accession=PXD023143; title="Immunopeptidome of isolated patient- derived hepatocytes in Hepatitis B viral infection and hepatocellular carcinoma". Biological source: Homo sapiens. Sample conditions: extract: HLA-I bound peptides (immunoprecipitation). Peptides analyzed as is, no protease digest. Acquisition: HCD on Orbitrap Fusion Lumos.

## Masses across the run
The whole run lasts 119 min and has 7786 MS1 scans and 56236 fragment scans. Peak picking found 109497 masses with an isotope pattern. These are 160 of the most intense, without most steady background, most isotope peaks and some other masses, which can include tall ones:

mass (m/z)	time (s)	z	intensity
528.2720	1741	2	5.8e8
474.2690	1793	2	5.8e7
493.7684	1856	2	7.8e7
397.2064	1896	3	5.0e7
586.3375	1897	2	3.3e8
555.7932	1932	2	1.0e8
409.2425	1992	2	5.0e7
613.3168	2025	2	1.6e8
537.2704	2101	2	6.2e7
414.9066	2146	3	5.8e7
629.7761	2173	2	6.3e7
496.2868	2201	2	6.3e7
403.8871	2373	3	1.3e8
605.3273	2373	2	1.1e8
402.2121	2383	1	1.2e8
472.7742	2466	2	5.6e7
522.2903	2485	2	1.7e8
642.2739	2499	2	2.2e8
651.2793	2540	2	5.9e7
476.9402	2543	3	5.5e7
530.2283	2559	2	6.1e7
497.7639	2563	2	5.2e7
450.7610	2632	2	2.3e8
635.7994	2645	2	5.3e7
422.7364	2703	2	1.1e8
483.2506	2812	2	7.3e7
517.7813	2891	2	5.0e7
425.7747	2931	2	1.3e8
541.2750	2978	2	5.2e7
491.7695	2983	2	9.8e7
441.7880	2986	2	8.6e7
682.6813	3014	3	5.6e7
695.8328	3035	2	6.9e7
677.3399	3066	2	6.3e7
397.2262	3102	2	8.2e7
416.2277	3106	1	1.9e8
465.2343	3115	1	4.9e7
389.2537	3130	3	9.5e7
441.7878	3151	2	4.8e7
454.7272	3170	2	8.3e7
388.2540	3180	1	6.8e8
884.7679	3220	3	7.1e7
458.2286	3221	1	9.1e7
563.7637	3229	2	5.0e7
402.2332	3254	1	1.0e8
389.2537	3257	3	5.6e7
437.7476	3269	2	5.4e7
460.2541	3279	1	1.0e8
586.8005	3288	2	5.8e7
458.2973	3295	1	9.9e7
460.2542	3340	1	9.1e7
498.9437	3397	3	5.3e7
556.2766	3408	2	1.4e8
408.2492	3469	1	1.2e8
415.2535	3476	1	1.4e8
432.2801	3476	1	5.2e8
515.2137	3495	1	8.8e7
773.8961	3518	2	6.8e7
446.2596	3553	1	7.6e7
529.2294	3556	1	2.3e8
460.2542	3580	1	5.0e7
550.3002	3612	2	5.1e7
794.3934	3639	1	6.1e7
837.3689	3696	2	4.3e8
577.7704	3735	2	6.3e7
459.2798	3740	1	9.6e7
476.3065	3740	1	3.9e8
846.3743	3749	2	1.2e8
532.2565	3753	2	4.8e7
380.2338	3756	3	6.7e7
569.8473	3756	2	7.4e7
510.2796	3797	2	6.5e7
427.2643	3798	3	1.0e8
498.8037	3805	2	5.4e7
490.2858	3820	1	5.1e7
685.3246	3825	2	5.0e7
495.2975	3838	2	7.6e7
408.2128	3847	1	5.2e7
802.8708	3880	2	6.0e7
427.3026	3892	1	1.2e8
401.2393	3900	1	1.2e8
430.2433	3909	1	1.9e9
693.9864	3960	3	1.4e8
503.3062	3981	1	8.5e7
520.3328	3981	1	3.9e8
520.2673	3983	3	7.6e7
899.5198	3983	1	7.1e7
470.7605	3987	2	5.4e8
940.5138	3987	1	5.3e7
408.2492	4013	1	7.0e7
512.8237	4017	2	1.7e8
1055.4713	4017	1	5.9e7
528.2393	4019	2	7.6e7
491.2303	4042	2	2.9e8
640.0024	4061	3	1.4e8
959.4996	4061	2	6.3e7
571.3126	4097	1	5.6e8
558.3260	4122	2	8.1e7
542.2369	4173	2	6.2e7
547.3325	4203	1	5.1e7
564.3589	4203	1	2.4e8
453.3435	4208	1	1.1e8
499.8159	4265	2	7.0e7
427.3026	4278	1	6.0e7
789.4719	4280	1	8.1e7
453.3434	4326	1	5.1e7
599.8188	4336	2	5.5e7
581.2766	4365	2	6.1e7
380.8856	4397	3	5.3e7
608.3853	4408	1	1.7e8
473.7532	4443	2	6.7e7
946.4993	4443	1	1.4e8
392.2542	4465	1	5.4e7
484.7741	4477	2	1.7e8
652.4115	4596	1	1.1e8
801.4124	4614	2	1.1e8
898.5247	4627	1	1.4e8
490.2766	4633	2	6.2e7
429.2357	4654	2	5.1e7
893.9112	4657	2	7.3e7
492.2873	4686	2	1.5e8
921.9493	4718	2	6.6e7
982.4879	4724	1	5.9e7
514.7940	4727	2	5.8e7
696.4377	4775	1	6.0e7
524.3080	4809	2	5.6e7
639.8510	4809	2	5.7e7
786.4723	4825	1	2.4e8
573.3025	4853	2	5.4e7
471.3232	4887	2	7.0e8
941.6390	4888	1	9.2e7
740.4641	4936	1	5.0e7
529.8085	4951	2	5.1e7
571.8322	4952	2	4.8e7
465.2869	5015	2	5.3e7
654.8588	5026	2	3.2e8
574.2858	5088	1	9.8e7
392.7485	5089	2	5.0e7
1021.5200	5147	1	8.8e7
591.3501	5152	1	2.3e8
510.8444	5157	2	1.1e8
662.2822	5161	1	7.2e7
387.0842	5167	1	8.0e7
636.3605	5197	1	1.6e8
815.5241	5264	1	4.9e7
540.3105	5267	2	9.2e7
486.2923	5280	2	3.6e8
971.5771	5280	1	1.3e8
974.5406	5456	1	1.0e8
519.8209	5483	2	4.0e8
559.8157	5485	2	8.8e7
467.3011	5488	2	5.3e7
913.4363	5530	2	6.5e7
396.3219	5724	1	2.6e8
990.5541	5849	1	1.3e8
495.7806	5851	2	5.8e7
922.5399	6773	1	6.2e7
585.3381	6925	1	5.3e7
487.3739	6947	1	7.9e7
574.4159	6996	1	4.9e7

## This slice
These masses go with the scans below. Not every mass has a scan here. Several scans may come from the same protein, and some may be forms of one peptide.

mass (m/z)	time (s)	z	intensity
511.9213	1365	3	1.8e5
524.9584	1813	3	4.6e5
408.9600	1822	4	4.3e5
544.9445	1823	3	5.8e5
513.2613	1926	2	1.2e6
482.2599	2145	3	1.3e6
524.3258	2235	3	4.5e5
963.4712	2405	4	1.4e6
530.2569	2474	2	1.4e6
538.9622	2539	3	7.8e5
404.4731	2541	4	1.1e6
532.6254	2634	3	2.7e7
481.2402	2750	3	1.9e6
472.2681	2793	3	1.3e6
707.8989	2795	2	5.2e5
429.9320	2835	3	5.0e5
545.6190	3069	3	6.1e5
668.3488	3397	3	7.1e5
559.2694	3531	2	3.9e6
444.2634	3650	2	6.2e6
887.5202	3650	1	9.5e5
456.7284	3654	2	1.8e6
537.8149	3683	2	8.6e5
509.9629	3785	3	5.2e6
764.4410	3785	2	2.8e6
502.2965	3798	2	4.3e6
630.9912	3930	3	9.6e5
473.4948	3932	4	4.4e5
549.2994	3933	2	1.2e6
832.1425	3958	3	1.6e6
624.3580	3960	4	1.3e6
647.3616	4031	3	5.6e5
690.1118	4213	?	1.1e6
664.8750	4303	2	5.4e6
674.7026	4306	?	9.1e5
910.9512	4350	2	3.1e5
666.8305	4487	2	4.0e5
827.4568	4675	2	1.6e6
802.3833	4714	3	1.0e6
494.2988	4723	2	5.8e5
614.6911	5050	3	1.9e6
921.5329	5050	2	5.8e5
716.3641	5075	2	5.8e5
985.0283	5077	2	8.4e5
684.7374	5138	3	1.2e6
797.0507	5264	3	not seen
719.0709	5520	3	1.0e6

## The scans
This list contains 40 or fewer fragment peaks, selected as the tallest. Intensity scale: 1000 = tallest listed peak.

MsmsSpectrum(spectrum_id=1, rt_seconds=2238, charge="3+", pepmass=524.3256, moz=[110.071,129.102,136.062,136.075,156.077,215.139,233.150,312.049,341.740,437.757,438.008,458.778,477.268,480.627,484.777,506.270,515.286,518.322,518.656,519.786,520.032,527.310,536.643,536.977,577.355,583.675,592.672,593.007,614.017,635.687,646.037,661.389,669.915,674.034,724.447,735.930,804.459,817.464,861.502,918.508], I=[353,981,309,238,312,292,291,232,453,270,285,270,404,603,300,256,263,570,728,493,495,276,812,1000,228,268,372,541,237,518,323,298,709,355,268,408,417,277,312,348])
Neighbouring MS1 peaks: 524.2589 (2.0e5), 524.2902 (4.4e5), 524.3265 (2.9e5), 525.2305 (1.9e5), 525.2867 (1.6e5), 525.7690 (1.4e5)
Match: VGRKGVITVKDGKTL, highly likely
From: 60 kDa heat shock protein, mitochondrial (HSPD1, P10809)
Peak labels: 129.102 a2 | 215.139 y2-18 | 233.150 y2 | 515.286 y5-18 | 518.322 precursor-18^3 | 518.656 precursor-17^3 | 577.355 b11^2 | 661.389 y6 | 669.915 b13^2 | 861.502 y8

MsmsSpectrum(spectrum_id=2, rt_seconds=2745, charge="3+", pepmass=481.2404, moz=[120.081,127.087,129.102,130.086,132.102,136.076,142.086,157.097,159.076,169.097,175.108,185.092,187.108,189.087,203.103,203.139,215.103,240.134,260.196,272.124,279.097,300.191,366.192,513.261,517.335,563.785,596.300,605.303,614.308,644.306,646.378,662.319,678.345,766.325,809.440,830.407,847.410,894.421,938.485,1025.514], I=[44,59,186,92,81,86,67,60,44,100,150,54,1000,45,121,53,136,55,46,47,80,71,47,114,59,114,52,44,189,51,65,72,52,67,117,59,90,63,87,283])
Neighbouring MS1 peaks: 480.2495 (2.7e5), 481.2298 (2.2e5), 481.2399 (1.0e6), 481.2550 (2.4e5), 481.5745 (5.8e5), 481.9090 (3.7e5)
Match: DVTTSEYEKEKL, almost certain
From: 60 kDa heat shock protein, mitochondrial (HSPD1, P10809)
Peak labels: 132.102 y1 | 136.076 immonium Y | 175.108 internal-TT-28 | 185.092 internal-TT-18 | 187.108 a2 | 189.087 internal-TS | 203.103 internal-TT | 215.103 b2 | 260.196 y2 | 513.261 y8^2 | 517.335 y4 | 563.785 y9^2 | 605.303 y10-18^2 | 614.308 y10^2 | 646.378 y5 | 809.440 y6 | 938.485 y7 | 1025.514 y8

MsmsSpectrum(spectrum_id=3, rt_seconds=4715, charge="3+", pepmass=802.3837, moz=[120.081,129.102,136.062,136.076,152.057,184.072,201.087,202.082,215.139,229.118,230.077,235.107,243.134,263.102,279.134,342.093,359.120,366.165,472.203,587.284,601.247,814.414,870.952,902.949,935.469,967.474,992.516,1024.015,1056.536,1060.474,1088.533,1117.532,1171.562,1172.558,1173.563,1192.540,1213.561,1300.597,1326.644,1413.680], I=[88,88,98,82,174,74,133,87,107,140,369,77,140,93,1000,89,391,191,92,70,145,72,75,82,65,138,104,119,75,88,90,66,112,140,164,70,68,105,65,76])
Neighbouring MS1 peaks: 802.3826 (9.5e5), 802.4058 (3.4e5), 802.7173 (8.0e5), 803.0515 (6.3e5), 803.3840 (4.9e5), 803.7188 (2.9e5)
Match: NDELEIIEGM(+15.99)KFDRGYISPY, highly likely
From: 60 kDa heat shock protein, mitochondrial (HSPD1, P10809)
Peak labels: 120.081 immonium F | 136.076 immonium Y | 202.082 a2 | 215.139 internal-EL-28 | 230.077 b2 | 235.107 internal-FD-28 | 243.134 internal-EL | 263.102 internal-FD | 279.134 y2 | 342.093 b3-17 | 359.120 b3 | 366.165 y3 | 472.203 b4 | 601.247 b5 | 870.952 y15-64^2 | 902.949 y15^2 | 935.469 y16-64^2 | 967.474 y16^2 | 1024.015 y17^2 | 1056.536 y18-64^2 | 1088.533 y18^2 | 1117.532 y9

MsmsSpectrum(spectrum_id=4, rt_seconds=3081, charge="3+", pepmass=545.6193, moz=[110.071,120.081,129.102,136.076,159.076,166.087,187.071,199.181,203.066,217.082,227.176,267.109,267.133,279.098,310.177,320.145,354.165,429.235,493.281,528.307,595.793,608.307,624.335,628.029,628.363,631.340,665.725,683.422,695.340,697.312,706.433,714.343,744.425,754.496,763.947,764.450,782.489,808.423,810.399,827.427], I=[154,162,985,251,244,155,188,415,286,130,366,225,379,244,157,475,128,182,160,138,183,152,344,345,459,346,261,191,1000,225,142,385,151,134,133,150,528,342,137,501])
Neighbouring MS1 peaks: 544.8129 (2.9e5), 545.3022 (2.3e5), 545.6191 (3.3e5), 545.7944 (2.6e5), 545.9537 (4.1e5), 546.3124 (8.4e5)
Match: GDKEIGNIISDAM(+15.99)KK, highly likely
From: 60 kDa heat shock protein, mitochondrial (HSPD1, P10809)
Peak labels: 129.102 y1-18 | 429.235 internal-IISD | 493.281 y4 | 608.307 y5 | 631.340 y6-64 | 695.340 y6 | 697.312 b7-17 | 714.343 b7 | 744.425 y7-64 | 808.423 y7 | 810.399 b8-17 | 827.427 b8

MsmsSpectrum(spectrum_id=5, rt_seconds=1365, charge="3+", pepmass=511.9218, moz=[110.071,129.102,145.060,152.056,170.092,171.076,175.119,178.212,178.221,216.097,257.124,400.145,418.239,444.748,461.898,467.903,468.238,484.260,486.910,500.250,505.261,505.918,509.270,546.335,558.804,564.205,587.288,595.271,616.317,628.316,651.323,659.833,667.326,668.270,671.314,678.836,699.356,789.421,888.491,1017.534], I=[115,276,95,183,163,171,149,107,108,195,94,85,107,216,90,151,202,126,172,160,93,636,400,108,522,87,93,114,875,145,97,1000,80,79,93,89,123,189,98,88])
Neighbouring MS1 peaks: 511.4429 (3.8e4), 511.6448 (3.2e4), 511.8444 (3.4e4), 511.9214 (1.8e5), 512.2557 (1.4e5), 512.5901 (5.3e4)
Match: GGTSDVEVNEKKDR, almost certain
From: 60 kDa heat shock protein, mitochondrial (HSPD1, P10809)
Peak labels: 175.119 y1 | 216.097 b3 | 400.145 b5-18 | 418.239 y3 | 444.748 y7^2 | 505.918 precursor-18^3 | 509.270 y8^2 | 546.335 y4 | 558.804 y9^2 | 616.317 y10^2 | 651.323 y11-17^2 | 659.833 y11^2 | 671.314 b13-18^2 | 789.421 y6 | 888.491 y7 | 1017.534 y8

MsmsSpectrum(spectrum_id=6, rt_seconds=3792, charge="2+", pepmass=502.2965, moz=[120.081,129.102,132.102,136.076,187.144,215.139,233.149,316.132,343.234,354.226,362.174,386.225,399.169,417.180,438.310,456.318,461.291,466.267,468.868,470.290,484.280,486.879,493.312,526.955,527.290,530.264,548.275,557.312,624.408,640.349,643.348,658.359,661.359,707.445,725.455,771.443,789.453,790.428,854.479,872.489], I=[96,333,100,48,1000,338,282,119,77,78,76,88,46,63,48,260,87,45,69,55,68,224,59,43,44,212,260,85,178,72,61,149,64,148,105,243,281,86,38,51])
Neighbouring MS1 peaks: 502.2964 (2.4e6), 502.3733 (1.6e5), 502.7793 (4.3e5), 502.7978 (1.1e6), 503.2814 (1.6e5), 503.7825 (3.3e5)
Match: TLKIPAM(+15.99)TI, almost certain
From: 60 kDa heat shock protein, mitochondrial (HSPD1, P10809)
Peak labels: 132.102 y1 | 187.144 a2 | 215.139 b2 | 233.149 y2 | 316.132 internal-PAM(+15.99) | 343.234 b3 | 362.174 y3-18 | 386.225 b7^2 | 417.180 internal-PAM(+15.99)T | 438.310 b4-18 | 456.318 b4 | 530.264 y5-18 | 548.275 y5 | 624.408 b6 | 643.348 y6-18 | 661.359 y6 | 707.445 b7-64 | 725.455 y7-64 | 771.443 b7 | 789.453 y7 | 854.479 b8-18 | 872.489 b8

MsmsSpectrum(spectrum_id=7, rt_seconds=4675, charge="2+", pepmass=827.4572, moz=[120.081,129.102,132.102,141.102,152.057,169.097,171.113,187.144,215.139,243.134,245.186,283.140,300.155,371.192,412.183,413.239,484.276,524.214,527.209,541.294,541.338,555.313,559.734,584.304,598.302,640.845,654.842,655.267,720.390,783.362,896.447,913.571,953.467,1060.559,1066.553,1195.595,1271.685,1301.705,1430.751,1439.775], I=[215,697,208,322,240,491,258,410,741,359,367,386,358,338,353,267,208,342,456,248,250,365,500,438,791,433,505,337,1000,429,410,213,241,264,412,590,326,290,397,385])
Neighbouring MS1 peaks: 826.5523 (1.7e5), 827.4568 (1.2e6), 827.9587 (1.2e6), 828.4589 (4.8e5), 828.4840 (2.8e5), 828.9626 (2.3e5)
Match: LTPANEDQKIGIEII, almost certain
From: 60 kDa heat shock protein, mitochondrial (HSPD1, P10809)
Peak labels: 132.102 y1 | 187.144 a2 | 215.139 b2 | 245.186 y2 | 283.140 internal-PAN | 300.155 internal-GIE | 412.183 internal-PANE | 413.239 internal-IGIE | 527.209 internal-PANED | 584.304 b11^2 | 640.845 b12^2 | 655.267 internal-PANEDQ | 720.390 y13^2 | 913.571 y8 | 1271.685 y11 | 1439.775 y13

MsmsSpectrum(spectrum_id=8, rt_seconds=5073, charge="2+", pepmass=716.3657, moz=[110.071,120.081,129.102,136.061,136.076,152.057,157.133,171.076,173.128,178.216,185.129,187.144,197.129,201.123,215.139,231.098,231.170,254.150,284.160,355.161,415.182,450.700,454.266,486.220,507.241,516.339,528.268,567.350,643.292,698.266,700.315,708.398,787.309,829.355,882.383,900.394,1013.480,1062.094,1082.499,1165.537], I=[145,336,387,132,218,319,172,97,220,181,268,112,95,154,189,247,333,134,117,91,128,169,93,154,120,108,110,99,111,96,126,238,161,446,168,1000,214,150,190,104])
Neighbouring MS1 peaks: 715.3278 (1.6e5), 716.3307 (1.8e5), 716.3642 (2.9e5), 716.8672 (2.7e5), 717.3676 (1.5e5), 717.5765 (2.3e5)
Match: IAEDVDGEALSTLV, almost certain
From: 60 kDa heat shock protein, mitochondrial (HSPD1, P10809)
Peak labels: 157.133 a2 | 185.129 b2 | 231.170 y2 | 415.182 internal-AEDV | 528.268 b5 | 643.292 b6 | 700.315 b7 | 829.355 b8 | 882.383 b9-18 | 900.394 b9 | 1013.480 b10 | 1082.499 b11-18

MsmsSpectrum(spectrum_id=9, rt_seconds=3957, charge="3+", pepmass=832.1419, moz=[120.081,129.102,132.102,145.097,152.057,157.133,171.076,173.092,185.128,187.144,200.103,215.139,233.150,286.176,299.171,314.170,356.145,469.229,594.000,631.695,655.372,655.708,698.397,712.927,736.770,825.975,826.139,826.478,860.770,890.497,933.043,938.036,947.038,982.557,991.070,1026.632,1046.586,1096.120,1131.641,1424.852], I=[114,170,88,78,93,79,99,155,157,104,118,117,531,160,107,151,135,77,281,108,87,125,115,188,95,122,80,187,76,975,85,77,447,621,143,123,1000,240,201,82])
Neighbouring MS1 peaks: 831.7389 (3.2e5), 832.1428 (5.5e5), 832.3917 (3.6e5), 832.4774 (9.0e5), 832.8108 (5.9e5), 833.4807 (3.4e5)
Match: IAELKKQSKPVTTPEEIAQVATI, almost certain
From: 60 kDa heat shock protein, mitochondrial (HSPD1, P10809)
Peak labels: 132.102 y1 | 145.097 internal-AT-28 | 157.133 a2 | 173.092 internal-AT | 185.128 b2 | 200.103 internal-AQ | 215.139 y2-18 | 233.150 y2 | 286.176 a3 | 299.171 internal-AQV | 314.170 b3 | 356.145 internal-PEE | 469.229 internal-PEEI | 712.927 b13^2 | 825.975 b15^2 | 826.139 precursor-18^3 | 826.478 precursor-18^3 iso1 | 890.497 b16^2 | 938.036 b17-18^2 | 947.038 b17^2 | 982.557 b18^2 | 1026.632 b9 | 1046.586 b19^2 | 1096.120 b20^2 | 1131.641 b21^2 | 1424.852 b13

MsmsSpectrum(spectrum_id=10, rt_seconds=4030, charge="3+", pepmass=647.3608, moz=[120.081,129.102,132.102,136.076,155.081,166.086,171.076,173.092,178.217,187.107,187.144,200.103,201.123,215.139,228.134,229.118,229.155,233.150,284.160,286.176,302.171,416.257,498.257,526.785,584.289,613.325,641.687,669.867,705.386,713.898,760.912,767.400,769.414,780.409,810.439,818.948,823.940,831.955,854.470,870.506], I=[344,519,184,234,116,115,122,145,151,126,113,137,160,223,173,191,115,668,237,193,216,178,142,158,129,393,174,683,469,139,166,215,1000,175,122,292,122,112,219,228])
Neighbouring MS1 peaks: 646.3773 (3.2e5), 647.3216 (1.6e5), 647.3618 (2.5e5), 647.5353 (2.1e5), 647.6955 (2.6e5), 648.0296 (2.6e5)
Relative to scan 9, the neutral mass is about 554.34 Da lighter. Recurring here: scan 9's y1 and y2. Moved by the same mass, divided by the ion's charge: that scan's b13 to 870.506 (b8 here), b16^2 to 613.325 (b11^2 here), b17^2 to 669.867 (b12^2 here), b18^2 to 705.386 (b13^2 here), b19^2 to 769.414 (b14^2 here).
Match: KQSKPVTTPEEIAQVATI, highly likely
From: 60 kDa heat shock protein, mitochondrial (HSPD1, P10809)
Peak labels: 120.081 b2-18^2 | 132.102 y1 | 155.081 internal-AT-18 | 173.092 internal-AT | 200.103 internal-AQ | 201.123 internal-VT | 215.139 y2-18 | 228.134 b4-17^2 | 233.150 y2 | 284.160 internal-VTT-18 | 286.176 y3-18 | 302.171 internal-VTT | 613.325 b11^2 | 641.687 precursor-17^3 | 669.867 b12^2 | 705.386 b13^2 | 769.414 b14^2 | 810.439 b15-17^2 | 818.948 b15^2 | 854.470 b16^2 | 870.506 b8

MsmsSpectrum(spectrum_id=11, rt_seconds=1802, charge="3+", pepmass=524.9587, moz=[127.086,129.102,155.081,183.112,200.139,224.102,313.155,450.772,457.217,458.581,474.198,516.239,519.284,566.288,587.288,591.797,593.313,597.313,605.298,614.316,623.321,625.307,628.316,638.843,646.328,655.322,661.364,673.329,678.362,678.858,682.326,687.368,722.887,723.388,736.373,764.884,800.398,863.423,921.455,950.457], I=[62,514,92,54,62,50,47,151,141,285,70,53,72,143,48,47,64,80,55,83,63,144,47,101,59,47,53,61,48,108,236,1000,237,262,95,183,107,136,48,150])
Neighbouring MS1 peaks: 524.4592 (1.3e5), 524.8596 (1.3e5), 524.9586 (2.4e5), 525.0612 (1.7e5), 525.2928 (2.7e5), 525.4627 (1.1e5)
Match: KAPGFGDNRKNQLK, highly likely
From: 60 kDa heat shock protein, mitochondrial (HSPD1, P10809)
Peak labels: 129.102 y1-18 | 183.112 b2-17 | 200.139 b2 | 450.772 y7^2 | 458.581 y12^3 | 474.198 internal-PGFGD | 519.284 precursor-17^3 | 593.313 b11^2 | 638.843 y11^2 | 655.322 b7-18 | 673.329 b7 | 678.362 y12-18^2 | 678.858 y12-17^2 | 687.368 y12^2 | 722.887 y13^2 | 723.388 y13^2 iso1

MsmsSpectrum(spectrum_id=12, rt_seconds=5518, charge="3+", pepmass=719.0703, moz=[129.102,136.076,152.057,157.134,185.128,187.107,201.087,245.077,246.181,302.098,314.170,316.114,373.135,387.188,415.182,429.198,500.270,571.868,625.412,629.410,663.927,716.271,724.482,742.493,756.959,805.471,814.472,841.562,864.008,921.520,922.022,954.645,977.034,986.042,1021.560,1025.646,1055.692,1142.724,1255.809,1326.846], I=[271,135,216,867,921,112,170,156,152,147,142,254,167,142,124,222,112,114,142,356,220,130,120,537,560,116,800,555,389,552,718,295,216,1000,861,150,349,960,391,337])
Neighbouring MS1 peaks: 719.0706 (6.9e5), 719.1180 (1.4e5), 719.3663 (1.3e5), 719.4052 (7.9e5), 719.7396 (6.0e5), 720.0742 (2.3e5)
Match: IAEDVDGEALSTLVLNRLKV, almost certain
From: 60 kDa heat shock protein, mitochondrial (HSPD1, P10809)
Peak labels: 157.134 a2 | 185.128 b2 | 201.087 internal-AE | 245.077 internal-ED | 246.181 y2 | 302.098 internal-DGE | 314.170 b3 | 316.114 internal-AED | 373.135 internal-DGEA | 415.182 internal-AEDV | 429.198 b4 | 571.868 y10^2 | 629.410 y5 | 663.927 y12^2 | 742.493 y6 | 756.959 y14^2 | 805.471 y15-18^2 | 814.472 y15^2 | 841.562 y7 | 864.008 y16^2 | 921.520 y17^2 | 922.022 y17^2 iso1 | 954.645 y8 | 977.034 y18-18^2 | 986.042 y18^2 | 1021.560 y19^2 | 1055.692 y9 | 1142.724 y10 | 1255.809 y11 | 1326.846 y12

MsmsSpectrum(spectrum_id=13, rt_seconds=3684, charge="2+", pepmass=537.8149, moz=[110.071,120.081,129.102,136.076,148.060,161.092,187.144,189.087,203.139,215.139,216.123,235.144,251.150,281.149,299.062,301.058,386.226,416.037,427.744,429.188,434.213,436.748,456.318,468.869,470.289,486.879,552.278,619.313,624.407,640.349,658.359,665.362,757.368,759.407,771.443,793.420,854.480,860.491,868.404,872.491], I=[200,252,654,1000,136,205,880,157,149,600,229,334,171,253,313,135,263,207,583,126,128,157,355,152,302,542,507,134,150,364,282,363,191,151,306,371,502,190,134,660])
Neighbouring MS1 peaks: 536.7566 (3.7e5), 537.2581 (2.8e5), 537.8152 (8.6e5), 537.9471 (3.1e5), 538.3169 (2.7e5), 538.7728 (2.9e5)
Against scan 6, the neutral mass is about 71.04 Da heavier. Shared peaks include that scan's b2, b4, b6, b7, b7^2 and b8. Shifted by that mass: scan 6's y1 to 203.139 (y2 here), y5 to 619.313 (y6 here), y7 to 860.491 (y8 here).
Match: TLKIPAM(+15.99)TIA, almost certain
From: 60 kDa heat shock protein, mitochondrial (HSPD1, P10809)
Peak labels: 187.144 a2 | 203.139 y2 | 215.139 b2 | 386.226 b7^2 | 427.744 b8-18^2 | 436.748 b8^2 | 456.318 b4 | 619.313 y6 | 624.407 b6 | 771.443 b7 | 854.480 b8-18 | 860.491 y8 | 872.491 b8

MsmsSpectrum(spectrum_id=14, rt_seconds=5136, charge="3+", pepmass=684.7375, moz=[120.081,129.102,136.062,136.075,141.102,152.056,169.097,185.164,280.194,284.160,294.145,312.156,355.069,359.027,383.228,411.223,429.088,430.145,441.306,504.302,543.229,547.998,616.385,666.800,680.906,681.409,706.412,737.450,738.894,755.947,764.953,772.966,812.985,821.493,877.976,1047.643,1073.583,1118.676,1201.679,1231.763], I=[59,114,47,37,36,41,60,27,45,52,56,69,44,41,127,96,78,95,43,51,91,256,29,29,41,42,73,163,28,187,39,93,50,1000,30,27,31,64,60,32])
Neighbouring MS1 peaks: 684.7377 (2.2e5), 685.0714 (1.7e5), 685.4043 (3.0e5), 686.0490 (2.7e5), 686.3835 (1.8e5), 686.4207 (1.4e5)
Match: (-17.03)-QSIVPALEIANAHRKPLVI, almost certain
From: 60 kDa heat shock protein, mitochondrial (HSPD1, P10809)
Peak labels: 141.102 internal-PA-28 | 169.097 internal-PA | 284.160 a3 | 294.145 b3-18 | 312.156 b3 | 383.228 a4 | 411.223 b4 | 441.306 y4 | 616.385 y11^2 | 680.906 y12^2 | 681.409 y12^2 iso1 | 737.450 y13^2 | 772.966 y14^2 | 812.985 y15-17^2 | 821.493 y15^2 | 1047.643 y9 | 1118.676 y10 | 1231.763 y11

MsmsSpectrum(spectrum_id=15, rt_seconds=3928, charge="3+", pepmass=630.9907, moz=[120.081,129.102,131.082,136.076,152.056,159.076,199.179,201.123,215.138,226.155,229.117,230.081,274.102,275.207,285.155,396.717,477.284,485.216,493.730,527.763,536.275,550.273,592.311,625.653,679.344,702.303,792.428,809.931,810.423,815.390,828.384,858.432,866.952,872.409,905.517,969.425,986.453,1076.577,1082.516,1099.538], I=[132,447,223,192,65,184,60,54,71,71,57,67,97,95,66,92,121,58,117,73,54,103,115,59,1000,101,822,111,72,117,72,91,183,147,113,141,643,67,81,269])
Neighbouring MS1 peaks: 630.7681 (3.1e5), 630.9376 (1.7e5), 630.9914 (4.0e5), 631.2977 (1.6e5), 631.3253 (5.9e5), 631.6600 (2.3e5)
Match: SANGDKEIGNIISDAMKK, almost certain
From: 60 kDa heat shock protein, mitochondrial (HSPD1, P10809)
Peak labels: 129.102 y1-18 | 131.082 a2 | 159.076 b2 | 201.123 internal-IS | 274.102 internal-SDA | 275.207 y2 | 285.155 internal-IGN | 396.717 y7^2 | 477.284 y4 | 485.216 b10-17^2 | 493.730 b10^2 | 550.273 b11^2 | 592.311 y5 | 679.344 y6 | 702.303 b7 | 792.428 y7 | 809.931 y15^2 | 815.390 b8 | 858.432 y16-17^2 | 866.952 y16^2 | 872.409 b9 | 905.517 y8 | 969.425 b10-17 | 986.453 b10 | 1076.577 y10 | 1082.516 b11-17 | 1099.538 b11

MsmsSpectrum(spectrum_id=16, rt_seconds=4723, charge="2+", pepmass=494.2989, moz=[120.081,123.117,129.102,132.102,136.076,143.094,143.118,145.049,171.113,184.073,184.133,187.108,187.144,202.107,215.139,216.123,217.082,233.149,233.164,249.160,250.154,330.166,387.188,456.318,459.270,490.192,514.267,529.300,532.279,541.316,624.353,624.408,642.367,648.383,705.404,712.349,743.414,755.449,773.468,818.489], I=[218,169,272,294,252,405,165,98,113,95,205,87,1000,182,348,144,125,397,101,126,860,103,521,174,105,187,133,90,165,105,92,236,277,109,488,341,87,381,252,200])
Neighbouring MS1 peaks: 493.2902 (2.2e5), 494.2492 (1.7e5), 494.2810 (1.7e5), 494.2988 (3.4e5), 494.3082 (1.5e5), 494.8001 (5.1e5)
Against scan 6, this peptide measures about 16.00 Da lighter. Recurring here: that scan's b2, b4, b6, y1 and y2. Shifted by that mass: scan 6's b7 to 755.449, y5 to 532.279.
Match: TLKIPAMTI, almost certain
From: 60 kDa heat shock protein, mitochondrial (HSPD1, P10809)
Peak labels: 132.102 y1 | 187.144 a2 | 215.139 b2 | 233.149 y2 | 456.318 b4 | 514.267 y5-18 | 532.279 y5 | 624.408 b6 | 755.449 b7

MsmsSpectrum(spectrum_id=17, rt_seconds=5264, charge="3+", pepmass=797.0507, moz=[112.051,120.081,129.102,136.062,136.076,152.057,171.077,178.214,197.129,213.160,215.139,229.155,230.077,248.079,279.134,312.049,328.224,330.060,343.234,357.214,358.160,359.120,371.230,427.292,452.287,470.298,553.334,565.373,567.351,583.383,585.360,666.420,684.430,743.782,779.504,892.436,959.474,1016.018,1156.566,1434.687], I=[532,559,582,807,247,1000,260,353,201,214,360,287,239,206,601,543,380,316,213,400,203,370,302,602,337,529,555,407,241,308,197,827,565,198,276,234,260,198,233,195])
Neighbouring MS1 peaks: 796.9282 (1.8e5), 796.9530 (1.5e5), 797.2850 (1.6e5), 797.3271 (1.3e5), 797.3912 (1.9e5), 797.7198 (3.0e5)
Relative to scan 3, the neutral mass is about 16.00 Da lighter. The peaks in common include that scan's b2, b3 and y2. Moved by the same mass, divided by the ion's charge: that scan's y16^2 to 959.474, y17^2 to 1016.018.
Match: NDELEIIEGMKFDRGYISPY, about even
From: 60 kDa heat shock protein, mitochondrial (HSPD1, P10809), if the peptide is right
Peak labels: 120.081 immonium F | 136.076 immonium Y | 230.077 b2 | 279.134 y2 | 359.120 b3 | 959.474 y16^2 | 1016.018 y17^2

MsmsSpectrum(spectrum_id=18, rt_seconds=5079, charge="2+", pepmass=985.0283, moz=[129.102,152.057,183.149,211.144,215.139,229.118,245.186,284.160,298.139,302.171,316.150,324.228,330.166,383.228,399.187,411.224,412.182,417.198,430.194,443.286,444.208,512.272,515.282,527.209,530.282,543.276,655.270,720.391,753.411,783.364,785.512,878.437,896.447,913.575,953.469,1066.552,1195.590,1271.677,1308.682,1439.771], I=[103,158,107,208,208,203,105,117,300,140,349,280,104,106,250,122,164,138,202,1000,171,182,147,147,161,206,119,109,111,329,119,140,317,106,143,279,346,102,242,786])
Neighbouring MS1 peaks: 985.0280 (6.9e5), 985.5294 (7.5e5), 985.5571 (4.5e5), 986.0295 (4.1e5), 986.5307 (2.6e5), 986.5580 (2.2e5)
Compared with scan 7, the neutral mass is about 315.14 Da heavier. The peaks in common include scan 7's y2, y8, y11, y13 and y13^2. Moved by the same mass: scan 7's b2 to 530.282 (b5 here).
Match: LDSLTPANEDQKIGIEII, highly likely
From: 60 kDa heat shock protein, mitochondrial (HSPD1, P10809)
Peak labels: 229.118 b2 | 245.186 y2 | 284.160 internal-SLT-18 | 298.139 b3-18 | 302.171 internal-SLT | 316.150 b3 | 383.228 internal-LTPA | 411.224 b4-18 | 412.182 internal-PANE | 417.198 internal-DSLT | 512.272 b5-18 | 527.209 internal-PANED | 530.282 b5 | 655.270 internal-PANEDQ | 720.391 y13^2 | 785.512 y7 | 913.575 y8 | 1271.677 y11 | 1439.771 y13

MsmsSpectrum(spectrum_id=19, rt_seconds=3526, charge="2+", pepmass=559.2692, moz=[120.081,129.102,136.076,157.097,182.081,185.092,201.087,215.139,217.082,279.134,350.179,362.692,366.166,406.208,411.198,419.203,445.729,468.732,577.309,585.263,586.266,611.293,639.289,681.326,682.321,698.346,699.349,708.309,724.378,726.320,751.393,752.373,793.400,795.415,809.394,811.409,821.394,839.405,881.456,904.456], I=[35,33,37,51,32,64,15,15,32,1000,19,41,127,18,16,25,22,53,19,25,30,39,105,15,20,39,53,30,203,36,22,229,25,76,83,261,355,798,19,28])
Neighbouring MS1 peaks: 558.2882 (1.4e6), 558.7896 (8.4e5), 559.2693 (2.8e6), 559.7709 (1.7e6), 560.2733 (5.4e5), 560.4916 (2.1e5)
Match: FDRGYISPY, almost certain
From: 60 kDa heat shock protein, mitochondrial (HSPD1, P10809)
Peak labels: 120.081 immonium F | 136.076 immonium Y | 157.097 internal-SP-28 | 182.081 y1 | 185.092 internal-SP | 279.134 y2 | 366.166 y3 | 411.198 b7-18^2 | 419.203 b3 | 468.732 b8^2 | 611.293 a5 | 639.289 b5 | 681.326 y6-18 | 724.378 a6 | 752.373 b6 | 811.409 a7 | 821.394 b7-18 | 839.405 b7

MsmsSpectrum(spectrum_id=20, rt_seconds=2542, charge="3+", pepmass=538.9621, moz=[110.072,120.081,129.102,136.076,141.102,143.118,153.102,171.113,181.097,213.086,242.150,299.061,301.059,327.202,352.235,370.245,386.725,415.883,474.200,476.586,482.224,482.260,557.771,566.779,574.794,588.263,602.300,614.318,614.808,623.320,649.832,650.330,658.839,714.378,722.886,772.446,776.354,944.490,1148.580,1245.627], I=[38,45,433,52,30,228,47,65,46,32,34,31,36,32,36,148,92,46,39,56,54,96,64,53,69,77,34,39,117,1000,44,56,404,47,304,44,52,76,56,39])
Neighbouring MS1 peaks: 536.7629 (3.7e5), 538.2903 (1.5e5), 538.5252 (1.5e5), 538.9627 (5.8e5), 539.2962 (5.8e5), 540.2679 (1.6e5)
Match: AVKAPGFGDNRKNQL, highly likely
From: 60 kDa heat shock protein, mitochondrial (HSPD1, P10809)
Peak labels: 120.081 immonium F | 141.102 b3-18^2 | 143.118 a2 | 153.102 b2-18 | 171.113 b2 | 242.150 y2-18 | 352.235 b4-18 | 370.245 b4 | 386.725 y6^2 | 474.200 internal-PGFGD | 482.260 y13^3 | 574.794 y10^2 | 614.318 y11-18^2 | 614.808 y11-17^2 | 623.320 y11^2 | 649.832 y12-18^2 | 650.330 y12-17^2 | 658.839 y12^2 | 714.378 y13-17^2 | 722.886 y13^2 | 772.446 y6 | 944.490 y8 | 1148.580 y10 | 1245.627 y11

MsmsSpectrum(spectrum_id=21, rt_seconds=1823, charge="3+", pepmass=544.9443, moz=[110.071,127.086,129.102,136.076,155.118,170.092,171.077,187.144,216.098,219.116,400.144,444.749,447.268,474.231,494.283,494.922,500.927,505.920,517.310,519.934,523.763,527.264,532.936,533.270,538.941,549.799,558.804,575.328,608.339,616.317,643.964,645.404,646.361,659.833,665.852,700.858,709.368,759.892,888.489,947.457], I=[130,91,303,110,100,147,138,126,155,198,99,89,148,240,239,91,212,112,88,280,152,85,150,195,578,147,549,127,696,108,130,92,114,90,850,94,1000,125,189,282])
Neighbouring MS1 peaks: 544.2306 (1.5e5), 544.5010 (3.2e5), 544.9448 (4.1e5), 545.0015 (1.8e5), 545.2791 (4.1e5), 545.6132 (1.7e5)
Compared with scan 5, this peptide measures about 99.07 Da heavier. Recurring here: scan 5's b3. Moved by the same mass, divided by the ion's charge: that scan's y3 to 517.310 (y4 here), y4 to 645.404 (y5 here), y6 to 888.489 (y7 here), y7^2 to 494.283 (y8^2 here), y8^2 to 558.804 (y9^2 here).
Match: GGTSDVEVNEKKDRV, almost certain
From: 60 kDa heat shock protein, mitochondrial (HSPD1, P10809)
Peak labels: 216.098 b3 | 400.144 b5-18 | 444.749 y7^2 | 494.283 y8^2 | 517.310 y4 | 538.941 precursor-18^3 | 549.799 y9-18^2 | 558.804 y9^2 | 608.339 y10^2 | 645.404 y5 | 665.852 y11^2 | 700.858 y12-17^2 | 709.368 y12^2 | 759.892 y13^2 | 888.489 y7

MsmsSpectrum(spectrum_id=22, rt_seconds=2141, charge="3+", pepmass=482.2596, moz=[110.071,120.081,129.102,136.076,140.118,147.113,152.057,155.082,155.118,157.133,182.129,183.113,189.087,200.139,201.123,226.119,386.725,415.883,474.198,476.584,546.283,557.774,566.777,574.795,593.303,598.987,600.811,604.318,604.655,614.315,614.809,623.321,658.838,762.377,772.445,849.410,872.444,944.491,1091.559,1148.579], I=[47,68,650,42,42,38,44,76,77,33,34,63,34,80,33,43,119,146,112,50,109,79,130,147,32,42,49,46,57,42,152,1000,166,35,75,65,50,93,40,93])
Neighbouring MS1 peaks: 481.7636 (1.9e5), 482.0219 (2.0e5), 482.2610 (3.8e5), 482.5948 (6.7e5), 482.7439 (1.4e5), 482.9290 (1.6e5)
Relative to scan 11, the neutral mass is about 128.10 Da lighter. The peaks in common include that scan's b2. Shifted by that mass, divided by the ion's charge: scan 11's y7^2 to 386.725 (y6^2 here), y11^2 to 574.795 (y10^2 here), y12^2 to 623.321 (y11^2 here), y12^3 to 415.883 (y11^3 here), y13^2 to 658.838 (y12^2 here).
Match: KAPGFGDNRKNQL, almost certain
From: 60 kDa heat shock protein, mitochondrial (HSPD1, P10809)
Peak labels: 120.081 immonium F | 155.082 internal-PG | 182.129 b2-18 | 183.113 b2-17 | 200.139 b2 | 226.119 internal-APG | 386.725 y6^2 | 415.883 y11^3 | 474.198 internal-PGFGD | 476.584 precursor-17^3 | 546.283 y9^2 | 574.795 y10^2 | 614.315 y11-18^2 | 614.809 y11-17^2 | 623.321 y11^2 | 658.838 y12^2 | 772.445 y6 | 944.491 y8 | 1091.559 y9 | 1148.579 y10

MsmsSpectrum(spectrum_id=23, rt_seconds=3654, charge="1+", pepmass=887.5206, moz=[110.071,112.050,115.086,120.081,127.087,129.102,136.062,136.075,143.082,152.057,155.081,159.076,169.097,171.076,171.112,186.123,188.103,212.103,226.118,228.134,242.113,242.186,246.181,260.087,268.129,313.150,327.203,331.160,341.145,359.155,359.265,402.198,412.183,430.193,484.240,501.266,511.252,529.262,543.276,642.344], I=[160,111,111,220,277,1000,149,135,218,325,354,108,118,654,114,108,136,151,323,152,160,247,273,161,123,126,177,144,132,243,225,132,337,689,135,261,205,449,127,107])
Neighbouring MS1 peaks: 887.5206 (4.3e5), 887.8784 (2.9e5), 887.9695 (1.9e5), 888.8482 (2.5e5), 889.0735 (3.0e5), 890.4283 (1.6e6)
Match: SDGVAVLKV, almost certain
From: 60 kDa heat shock protein, mitochondrial (HSPD1, P10809)
Peak labels: 228.134 internal-GVA | 246.181 y2 | 260.087 b3 | 327.203 internal-GVAV | 331.160 a4 | 341.145 b4-18 | 359.155 b4 | 359.265 y3 | 402.198 a5 | 412.183 b5-18 | 430.193 b5 | 501.266 a6 | 511.252 b6-18 | 529.262 b6 | 642.344 b7

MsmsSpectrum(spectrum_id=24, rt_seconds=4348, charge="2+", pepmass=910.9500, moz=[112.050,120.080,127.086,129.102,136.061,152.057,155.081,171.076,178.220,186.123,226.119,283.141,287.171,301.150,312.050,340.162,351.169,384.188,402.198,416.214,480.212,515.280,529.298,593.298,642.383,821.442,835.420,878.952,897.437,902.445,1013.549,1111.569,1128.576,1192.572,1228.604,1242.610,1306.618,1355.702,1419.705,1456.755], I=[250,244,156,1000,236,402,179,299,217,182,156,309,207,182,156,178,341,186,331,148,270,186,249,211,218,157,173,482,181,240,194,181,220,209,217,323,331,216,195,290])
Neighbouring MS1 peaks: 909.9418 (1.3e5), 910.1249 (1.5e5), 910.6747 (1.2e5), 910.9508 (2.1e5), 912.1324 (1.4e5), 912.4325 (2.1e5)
Match: DGKTLNDELEIIEGM(+15.99)K, almost certain
From: 60 kDa heat shock protein, mitochondrial (HSPD1, P10809)
Peak labels: 129.102 y1-18 | 283.141 b3-18 | 287.171 y3-64 | 301.150 b3 | 351.169 y3 | 384.188 b4-18 | 402.198 b4 | 416.214 y4-64 | 480.212 y4 | 515.280 b5 | 529.298 y5-64 | 593.298 y5 | 642.383 y6-64 | 835.420 y7 | 878.952 precursor-64^2 | 1013.549 y9-64 | 1128.576 y10-64 | 1192.572 y10 | 1228.604 b11 | 1306.618 y11 | 1355.702 y12-64 | 1419.705 y12 | 1456.755 y13-64

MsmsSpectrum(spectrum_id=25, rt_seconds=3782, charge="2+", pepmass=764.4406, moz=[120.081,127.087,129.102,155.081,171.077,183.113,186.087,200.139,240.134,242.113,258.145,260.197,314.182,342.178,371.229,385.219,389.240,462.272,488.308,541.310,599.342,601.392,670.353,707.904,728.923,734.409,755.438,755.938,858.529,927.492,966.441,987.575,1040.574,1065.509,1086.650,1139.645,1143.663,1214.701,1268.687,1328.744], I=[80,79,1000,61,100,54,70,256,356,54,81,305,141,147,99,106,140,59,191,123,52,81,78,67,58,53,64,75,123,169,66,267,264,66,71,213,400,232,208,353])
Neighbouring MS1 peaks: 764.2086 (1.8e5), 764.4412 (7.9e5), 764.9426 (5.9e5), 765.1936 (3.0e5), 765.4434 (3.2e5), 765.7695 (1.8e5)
Match: AKNAGVEGSLIVEKI, almost certain
From: 60 kDa heat shock protein, mitochondrial (HSPD1, P10809)
Peak labels: 183.113 b2-17 | 186.087 internal-NA | 200.139 b2 | 240.134 internal-EK-18 | 258.145 internal-EK | 260.197 y2 | 314.182 b3 | 342.178 internal-NAGV | 371.229 y3-18 | 385.219 b4 | 389.240 y3 | 488.308 y4 | 541.310 b6 | 599.342 y12-17^2 | 601.392 y5 | 670.353 b7 | 728.923 y14^2 | 755.438 precursor-18^2 | 755.938 precursor-18^2 iso1 | 858.529 y8 | 927.492 b10 | 987.575 y9 | 1040.574 b11 | 1086.650 y10 | 1139.645 b12 | 1143.663 y11 | 1214.701 y12 | 1268.687 b13 | 1328.744 y13

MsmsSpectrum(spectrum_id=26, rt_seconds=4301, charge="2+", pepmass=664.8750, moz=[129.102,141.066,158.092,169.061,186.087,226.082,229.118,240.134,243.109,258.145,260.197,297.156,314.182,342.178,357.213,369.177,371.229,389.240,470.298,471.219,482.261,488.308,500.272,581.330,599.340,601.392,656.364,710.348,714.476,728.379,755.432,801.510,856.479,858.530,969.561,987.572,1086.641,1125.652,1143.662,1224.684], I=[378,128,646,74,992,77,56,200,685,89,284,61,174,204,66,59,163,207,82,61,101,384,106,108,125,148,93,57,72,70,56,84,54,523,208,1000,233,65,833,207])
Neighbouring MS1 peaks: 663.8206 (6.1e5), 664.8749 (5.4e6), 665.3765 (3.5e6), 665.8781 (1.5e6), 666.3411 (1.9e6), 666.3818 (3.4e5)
Relative to scan 25, this peptide measures about 199.13 Da lighter. The peaks in common include that scan's y2, y3, y4, y5, y8, y9, y10 and y11. Moved by the same mass: that scan's b4 to 186.087 (b2 here), b6 to 342.178 (b4 here), b7 to 471.219 (b5 here).
Match: NAGVEGSLIVEKI, almost certain
From: 60 kDa heat shock protein, mitochondrial (HSPD1, P10809)
Peak labels: 158.092 a2 | 169.061 b2-17 | 186.087 b2 | 226.082 b3-17 | 229.118 internal-VE | 240.134 internal-EK-18 | 243.109 b3 | 258.145 internal-EK | 260.197 y2 | 314.182 a4 | 342.178 b4 | 357.213 internal-VEK | 371.229 y3-18 | 389.240 y3 | 470.298 y4-18 | 471.219 b5 | 488.308 y4 | 599.340 y12-17^2 | 601.392 y5 | 656.364 precursor-17^2 | 710.348 b8-18 | 714.476 y6 | 801.510 y7 | 858.530 y8 | 969.561 y9-18 | 987.572 y9 | 1086.641 y10 | 1125.652 y11-18 | 1143.662 y11

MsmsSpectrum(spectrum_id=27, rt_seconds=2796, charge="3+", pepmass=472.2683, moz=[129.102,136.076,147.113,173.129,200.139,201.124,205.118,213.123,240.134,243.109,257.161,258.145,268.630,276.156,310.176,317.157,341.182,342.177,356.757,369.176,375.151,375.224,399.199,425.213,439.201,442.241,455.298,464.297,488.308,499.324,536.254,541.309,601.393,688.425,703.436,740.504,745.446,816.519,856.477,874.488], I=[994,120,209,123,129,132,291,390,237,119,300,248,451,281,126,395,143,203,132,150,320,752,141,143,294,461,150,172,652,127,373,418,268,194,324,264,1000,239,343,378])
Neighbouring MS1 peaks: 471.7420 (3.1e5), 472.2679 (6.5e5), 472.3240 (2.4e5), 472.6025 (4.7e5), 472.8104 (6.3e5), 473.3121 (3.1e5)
Relative to scan 25, the neutral mass is about 113.08 Da lighter. Recurring here: scan 25's b2 and b6. Moved by the same mass: that scan's y2 to 147.113 (y1 here), y3 to 276.156 (y2 here), y4 to 375.224 (y3 here), y5 to 488.308 (y4 here), y8 to 745.446 (y7 here).
Match: AKNAGVEGSLIVEK, almost certain
From: 60 kDa heat shock protein, mitochondrial (HSPD1, P10809)
Peak labels: 129.102 y1-18 | 147.113 y1 | 173.129 internal-SL-28 | 200.139 b2 | 201.124 internal-SL | 243.109 internal-NAG | 258.145 y2-18 | 276.156 y2 | 342.177 internal-NAGV | 375.224 y3 | 425.213 b5-17 | 442.241 b5 | 488.308 y4 | 541.309 b6 | 601.393 y5 | 688.425 y6 | 745.446 y7 | 856.477 y8-18 | 874.488 y8

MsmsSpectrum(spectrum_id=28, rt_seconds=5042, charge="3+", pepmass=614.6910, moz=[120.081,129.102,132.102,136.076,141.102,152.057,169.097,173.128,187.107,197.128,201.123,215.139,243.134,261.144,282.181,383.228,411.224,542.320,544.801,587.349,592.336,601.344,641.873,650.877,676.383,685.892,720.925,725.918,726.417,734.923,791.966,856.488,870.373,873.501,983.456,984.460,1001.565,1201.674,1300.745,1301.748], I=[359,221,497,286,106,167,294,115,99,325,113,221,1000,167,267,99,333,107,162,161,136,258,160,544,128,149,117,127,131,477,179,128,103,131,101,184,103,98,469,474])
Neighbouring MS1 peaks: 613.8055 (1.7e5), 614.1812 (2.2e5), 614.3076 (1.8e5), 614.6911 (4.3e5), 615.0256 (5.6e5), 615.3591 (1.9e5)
Match: SEKKISSIQSIVPALEI, almost certain
From: 60 kDa heat shock protein, mitochondrial (HSPD1, P10809)
Peak labels: 132.102 y1 | 141.102 internal-PA-28 | 169.097 internal-PA | 173.128 internal-IS-28 | 197.128 internal-VP | 201.123 internal-IS | 243.134 y2-18 | 261.144 y2 | 282.181 internal-PAL | 411.224 internal-PALE | 542.320 y5 | 544.801 b10^2 | 592.336 b11-18^2 | 601.344 b11^2 | 641.873 b12-18^2 | 650.877 b12^2 | 725.918 b14-18^2 | 726.417 b14-17^2 | 734.923 b14^2 | 856.488 b8-17 | 873.501 b8 | 1001.565 b9 | 1201.674 b11 | 1300.745 b12 | 1301.748 b12 iso1

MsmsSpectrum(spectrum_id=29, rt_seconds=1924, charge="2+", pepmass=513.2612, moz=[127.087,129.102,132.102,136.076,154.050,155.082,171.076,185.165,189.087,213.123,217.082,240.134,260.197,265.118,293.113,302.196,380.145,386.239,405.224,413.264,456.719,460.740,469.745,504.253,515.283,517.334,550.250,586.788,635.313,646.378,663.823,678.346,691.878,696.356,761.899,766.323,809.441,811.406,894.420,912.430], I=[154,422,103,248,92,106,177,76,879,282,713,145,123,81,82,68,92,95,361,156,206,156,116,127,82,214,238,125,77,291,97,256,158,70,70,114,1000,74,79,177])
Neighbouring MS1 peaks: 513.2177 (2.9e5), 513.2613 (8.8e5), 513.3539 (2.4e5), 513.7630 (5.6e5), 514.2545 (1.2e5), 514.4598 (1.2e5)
Compared with scan 2, the neutral mass is about 416.19 Da lighter. Recurring here: scan 2's y1, y2, y4, y5 and y6.
Match: SEYEKEKL, almost certain
From: 60 kDa heat shock protein, mitochondrial (HSPD1, P10809)
Peak labels: 132.102 y1 | 136.076 immonium Y | 189.087 a2 | 217.082 b2 | 260.197 y2 | 265.118 internal-EY-28 | 293.113 internal-EY | 380.145 b3 | 386.239 internal-KEK | 405.224 y6^2 | 460.740 y7-18^2 | 469.745 y7^2 | 504.253 precursor-18^2 | 515.283 internal-EKEK | 517.334 y4 | 550.250 internal-EYEK | 646.378 y5 | 766.323 b6 | 809.441 y6 | 894.420 b7

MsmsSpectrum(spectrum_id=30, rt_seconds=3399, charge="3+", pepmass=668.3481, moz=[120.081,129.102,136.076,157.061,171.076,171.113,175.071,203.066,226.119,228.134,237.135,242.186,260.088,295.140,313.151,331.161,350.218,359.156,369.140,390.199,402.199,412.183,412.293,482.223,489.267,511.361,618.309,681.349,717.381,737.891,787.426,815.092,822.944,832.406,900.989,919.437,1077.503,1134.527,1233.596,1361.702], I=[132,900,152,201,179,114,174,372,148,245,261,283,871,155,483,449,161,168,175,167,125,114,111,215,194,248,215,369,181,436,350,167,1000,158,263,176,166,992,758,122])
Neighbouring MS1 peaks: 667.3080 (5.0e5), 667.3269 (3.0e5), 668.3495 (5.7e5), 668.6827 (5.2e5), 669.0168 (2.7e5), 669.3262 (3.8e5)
Against scan 23, the neutral mass is about 1115.51 Da heavier. The peaks in common include scan 23's b3 and b4. Moved by the same mass: that scan's y2 to 1361.702 (y13 here).
Match: SDGVAVLKVGGTSDVEVNEK, almost certain
From: 60 kDa heat shock protein, mitochondrial (HSPD1, P10809)
Peak labels: 129.102 y1-18 | 171.113 internal-VA | 175.071 a2 | 203.066 b2 | 228.134 internal-GVA | 242.186 internal-LK | 260.088 b3 | 331.161 a4 | 359.156 b4 | 390.199 y3 | 412.183 b5-18 | 412.293 internal-AVLK | 489.267 y4 | 618.309 y5 | 681.349 y13^2 | 717.381 y6 | 737.891 y14^2 | 787.426 y15^2 | 822.944 y16^2 | 832.406 y7 | 900.989 y18^2 | 919.437 y8 | 1077.503 y10 | 1134.527 y11 | 1233.596 y12 | 1361.702 y13

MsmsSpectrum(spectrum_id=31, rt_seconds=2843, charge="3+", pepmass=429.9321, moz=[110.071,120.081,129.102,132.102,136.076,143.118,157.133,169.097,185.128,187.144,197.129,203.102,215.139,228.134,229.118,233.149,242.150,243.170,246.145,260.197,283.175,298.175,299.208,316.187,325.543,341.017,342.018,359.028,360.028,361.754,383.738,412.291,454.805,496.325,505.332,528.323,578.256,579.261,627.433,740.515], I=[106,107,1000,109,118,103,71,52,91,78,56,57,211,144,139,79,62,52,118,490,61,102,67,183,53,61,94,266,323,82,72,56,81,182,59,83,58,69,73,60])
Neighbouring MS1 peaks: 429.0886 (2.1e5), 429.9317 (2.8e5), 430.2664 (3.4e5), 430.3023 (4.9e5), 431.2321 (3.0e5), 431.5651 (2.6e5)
Against scan 6, this peptide measures about 284.20 Da heavier. The peaks in common include that scan's y1 and y2. Shifted by that mass, divided by the ion's charge: scan 6's b3 to 627.433 (b5 here), b4 to 740.515 (b6 here), b7^2 to 528.323 (b9^2 here).
Match: KRTLKIPAM(+15.99)TI, highly likely
From: 60 kDa heat shock protein, mitochondrial (HSPD1, P10809)
Peak labels: 132.102 y1 | 215.139 y2-18 | 233.149 y2 | 316.187 y3-64 | 361.754 b6-18^2 | 454.805 b8^2 | 528.323 b9^2 | 627.433 b5 | 740.515 b6

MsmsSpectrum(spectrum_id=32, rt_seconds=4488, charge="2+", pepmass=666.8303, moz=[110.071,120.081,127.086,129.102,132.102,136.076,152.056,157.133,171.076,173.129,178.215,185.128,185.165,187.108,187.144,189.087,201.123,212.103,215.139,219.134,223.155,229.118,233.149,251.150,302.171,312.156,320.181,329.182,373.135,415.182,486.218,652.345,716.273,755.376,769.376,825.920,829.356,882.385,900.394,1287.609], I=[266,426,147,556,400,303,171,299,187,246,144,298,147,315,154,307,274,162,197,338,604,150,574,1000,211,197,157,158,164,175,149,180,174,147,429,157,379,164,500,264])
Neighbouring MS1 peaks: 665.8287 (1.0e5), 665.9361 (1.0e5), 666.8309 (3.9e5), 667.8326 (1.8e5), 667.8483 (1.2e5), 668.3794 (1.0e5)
Relative to scan 8, the neutral mass is about 99.07 Da lighter. The peaks in common include scan 8's b2, b8 and b9. Shifted by that mass: scan 8's y2 to 132.102 (y1 here).
Match: IAEDVDGEALSTL, almost certain
From: 60 kDa heat shock protein, mitochondrial (HSPD1, P10809)
Peak labels: 132.102 y1 | 157.133 a2 | 185.128 b2 | 215.139 y2-18 | 233.149 y2 | 302.171 y3-18 | 320.181 y3 | 373.135 internal-DGEA | 415.182 internal-AEDV | 829.356 b8 | 882.385 b9-18 | 900.394 b9

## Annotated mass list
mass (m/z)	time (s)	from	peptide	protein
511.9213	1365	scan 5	GGTSDVEVNEKKDR	HSPD1
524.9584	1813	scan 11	KAPGFGDNRKNQLK	HSPD1
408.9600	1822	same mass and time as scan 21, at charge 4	GGTSDVEVNEKKDRV	HSPD1
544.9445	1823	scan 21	GGTSDVEVNEKKDRV	HSPD1
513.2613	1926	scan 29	SEYEKEKL	HSPD1
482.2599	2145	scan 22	KAPGFGDNRKNQL	HSPD1
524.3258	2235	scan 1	VGRKGVITVKDGKTL	HSPD1
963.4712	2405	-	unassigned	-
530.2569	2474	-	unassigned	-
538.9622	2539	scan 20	AVKAPGFGDNRKNQL	HSPD1
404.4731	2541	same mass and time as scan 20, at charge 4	AVKAPGFGDNRKNQL	HSPD1
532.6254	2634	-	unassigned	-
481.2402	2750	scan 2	DVTTSEYEKEKL	HSPD1
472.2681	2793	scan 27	AKNAGVEGSLIVEK	HSPD1
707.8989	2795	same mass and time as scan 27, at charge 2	AKNAGVEGSLIVEK	HSPD1
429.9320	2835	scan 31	KRTLKIPAM(+15.99)TI	HSPD1
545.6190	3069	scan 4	GDKEIGNIISDAM(+15.99)KK	HSPD1
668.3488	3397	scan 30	SDGVAVLKVGGTSDVEVNEK	HSPD1
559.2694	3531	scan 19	FDRGYISPY	HSPD1
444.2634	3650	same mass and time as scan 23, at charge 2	SDGVAVLKV	HSPD1
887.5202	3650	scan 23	SDGVAVLKV	HSPD1
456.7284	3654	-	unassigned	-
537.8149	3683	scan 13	TLKIPAM(+15.99)TIA	HSPD1
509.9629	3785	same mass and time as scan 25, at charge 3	AKNAGVEGSLIVEKI	HSPD1
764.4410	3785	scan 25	AKNAGVEGSLIVEKI	HSPD1
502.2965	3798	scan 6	TLKIPAM(+15.99)TI	HSPD1
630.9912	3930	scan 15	SANGDKEIGNIISDAMKK	HSPD1
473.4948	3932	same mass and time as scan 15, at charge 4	SANGDKEIGNIISDAMKK	HSPD1
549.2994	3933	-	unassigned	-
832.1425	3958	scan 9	IAELKKQSKPVTTPEEIAQVATI	HSPD1
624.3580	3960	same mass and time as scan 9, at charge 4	IAELKKQSKPVTTPEEIAQVATI	HSPD1
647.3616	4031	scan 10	KQSKPVTTPEEIAQVATI	HSPD1
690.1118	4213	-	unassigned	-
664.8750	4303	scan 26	NAGVEGSLIVEKI	HSPD1
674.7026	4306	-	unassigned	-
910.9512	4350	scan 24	DGKTLNDELEIIEGM(+15.99)K	HSPD1
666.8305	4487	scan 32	IAEDVDGEALSTL	HSPD1
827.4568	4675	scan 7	LTPANEDQKIGIEII	HSPD1
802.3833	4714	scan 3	NDELEIIEGM(+15.99)KFDRGYISPY	HSPD1
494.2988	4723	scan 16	TLKIPAMTI	HSPD1
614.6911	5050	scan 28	SEKKISSIQSIVPALEI	HSPD1
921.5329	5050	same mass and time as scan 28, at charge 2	SEKKISSIQSIVPALEI	HSPD1
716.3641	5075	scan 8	IAEDVDGEALSTLV	HSPD1
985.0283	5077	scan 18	LDSLTPANEDQKIGIEII	HSPD1
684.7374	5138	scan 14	(-17.03)-QSIVPALEIANAHRKPLVI	HSPD1
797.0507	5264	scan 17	NDELEIIEGMKFDRGYISPY (uncertain)	HSPD1, if the peptide is right
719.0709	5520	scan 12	IAEDVDGEALSTLVLNRLKV	HSPD1

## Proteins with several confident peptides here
- Scans 1, 2, 3, 4, 5, 6, 7, 8, 9, 10, 11, 12, 13, 14, 15, 16, 18, 19, 20, 21, 22, 23, 24, 25, 26, 27, 28, 29, 30, 31 and 32: 30 peptides of 60 kDa heat shock protein, mitochondrial (HSPD1, P10809). These scans cover residues 152-227, 247-293, 299-314, 379-390, 398-421 and 451-494 of its 573 residues. Scan 17 may belong here too.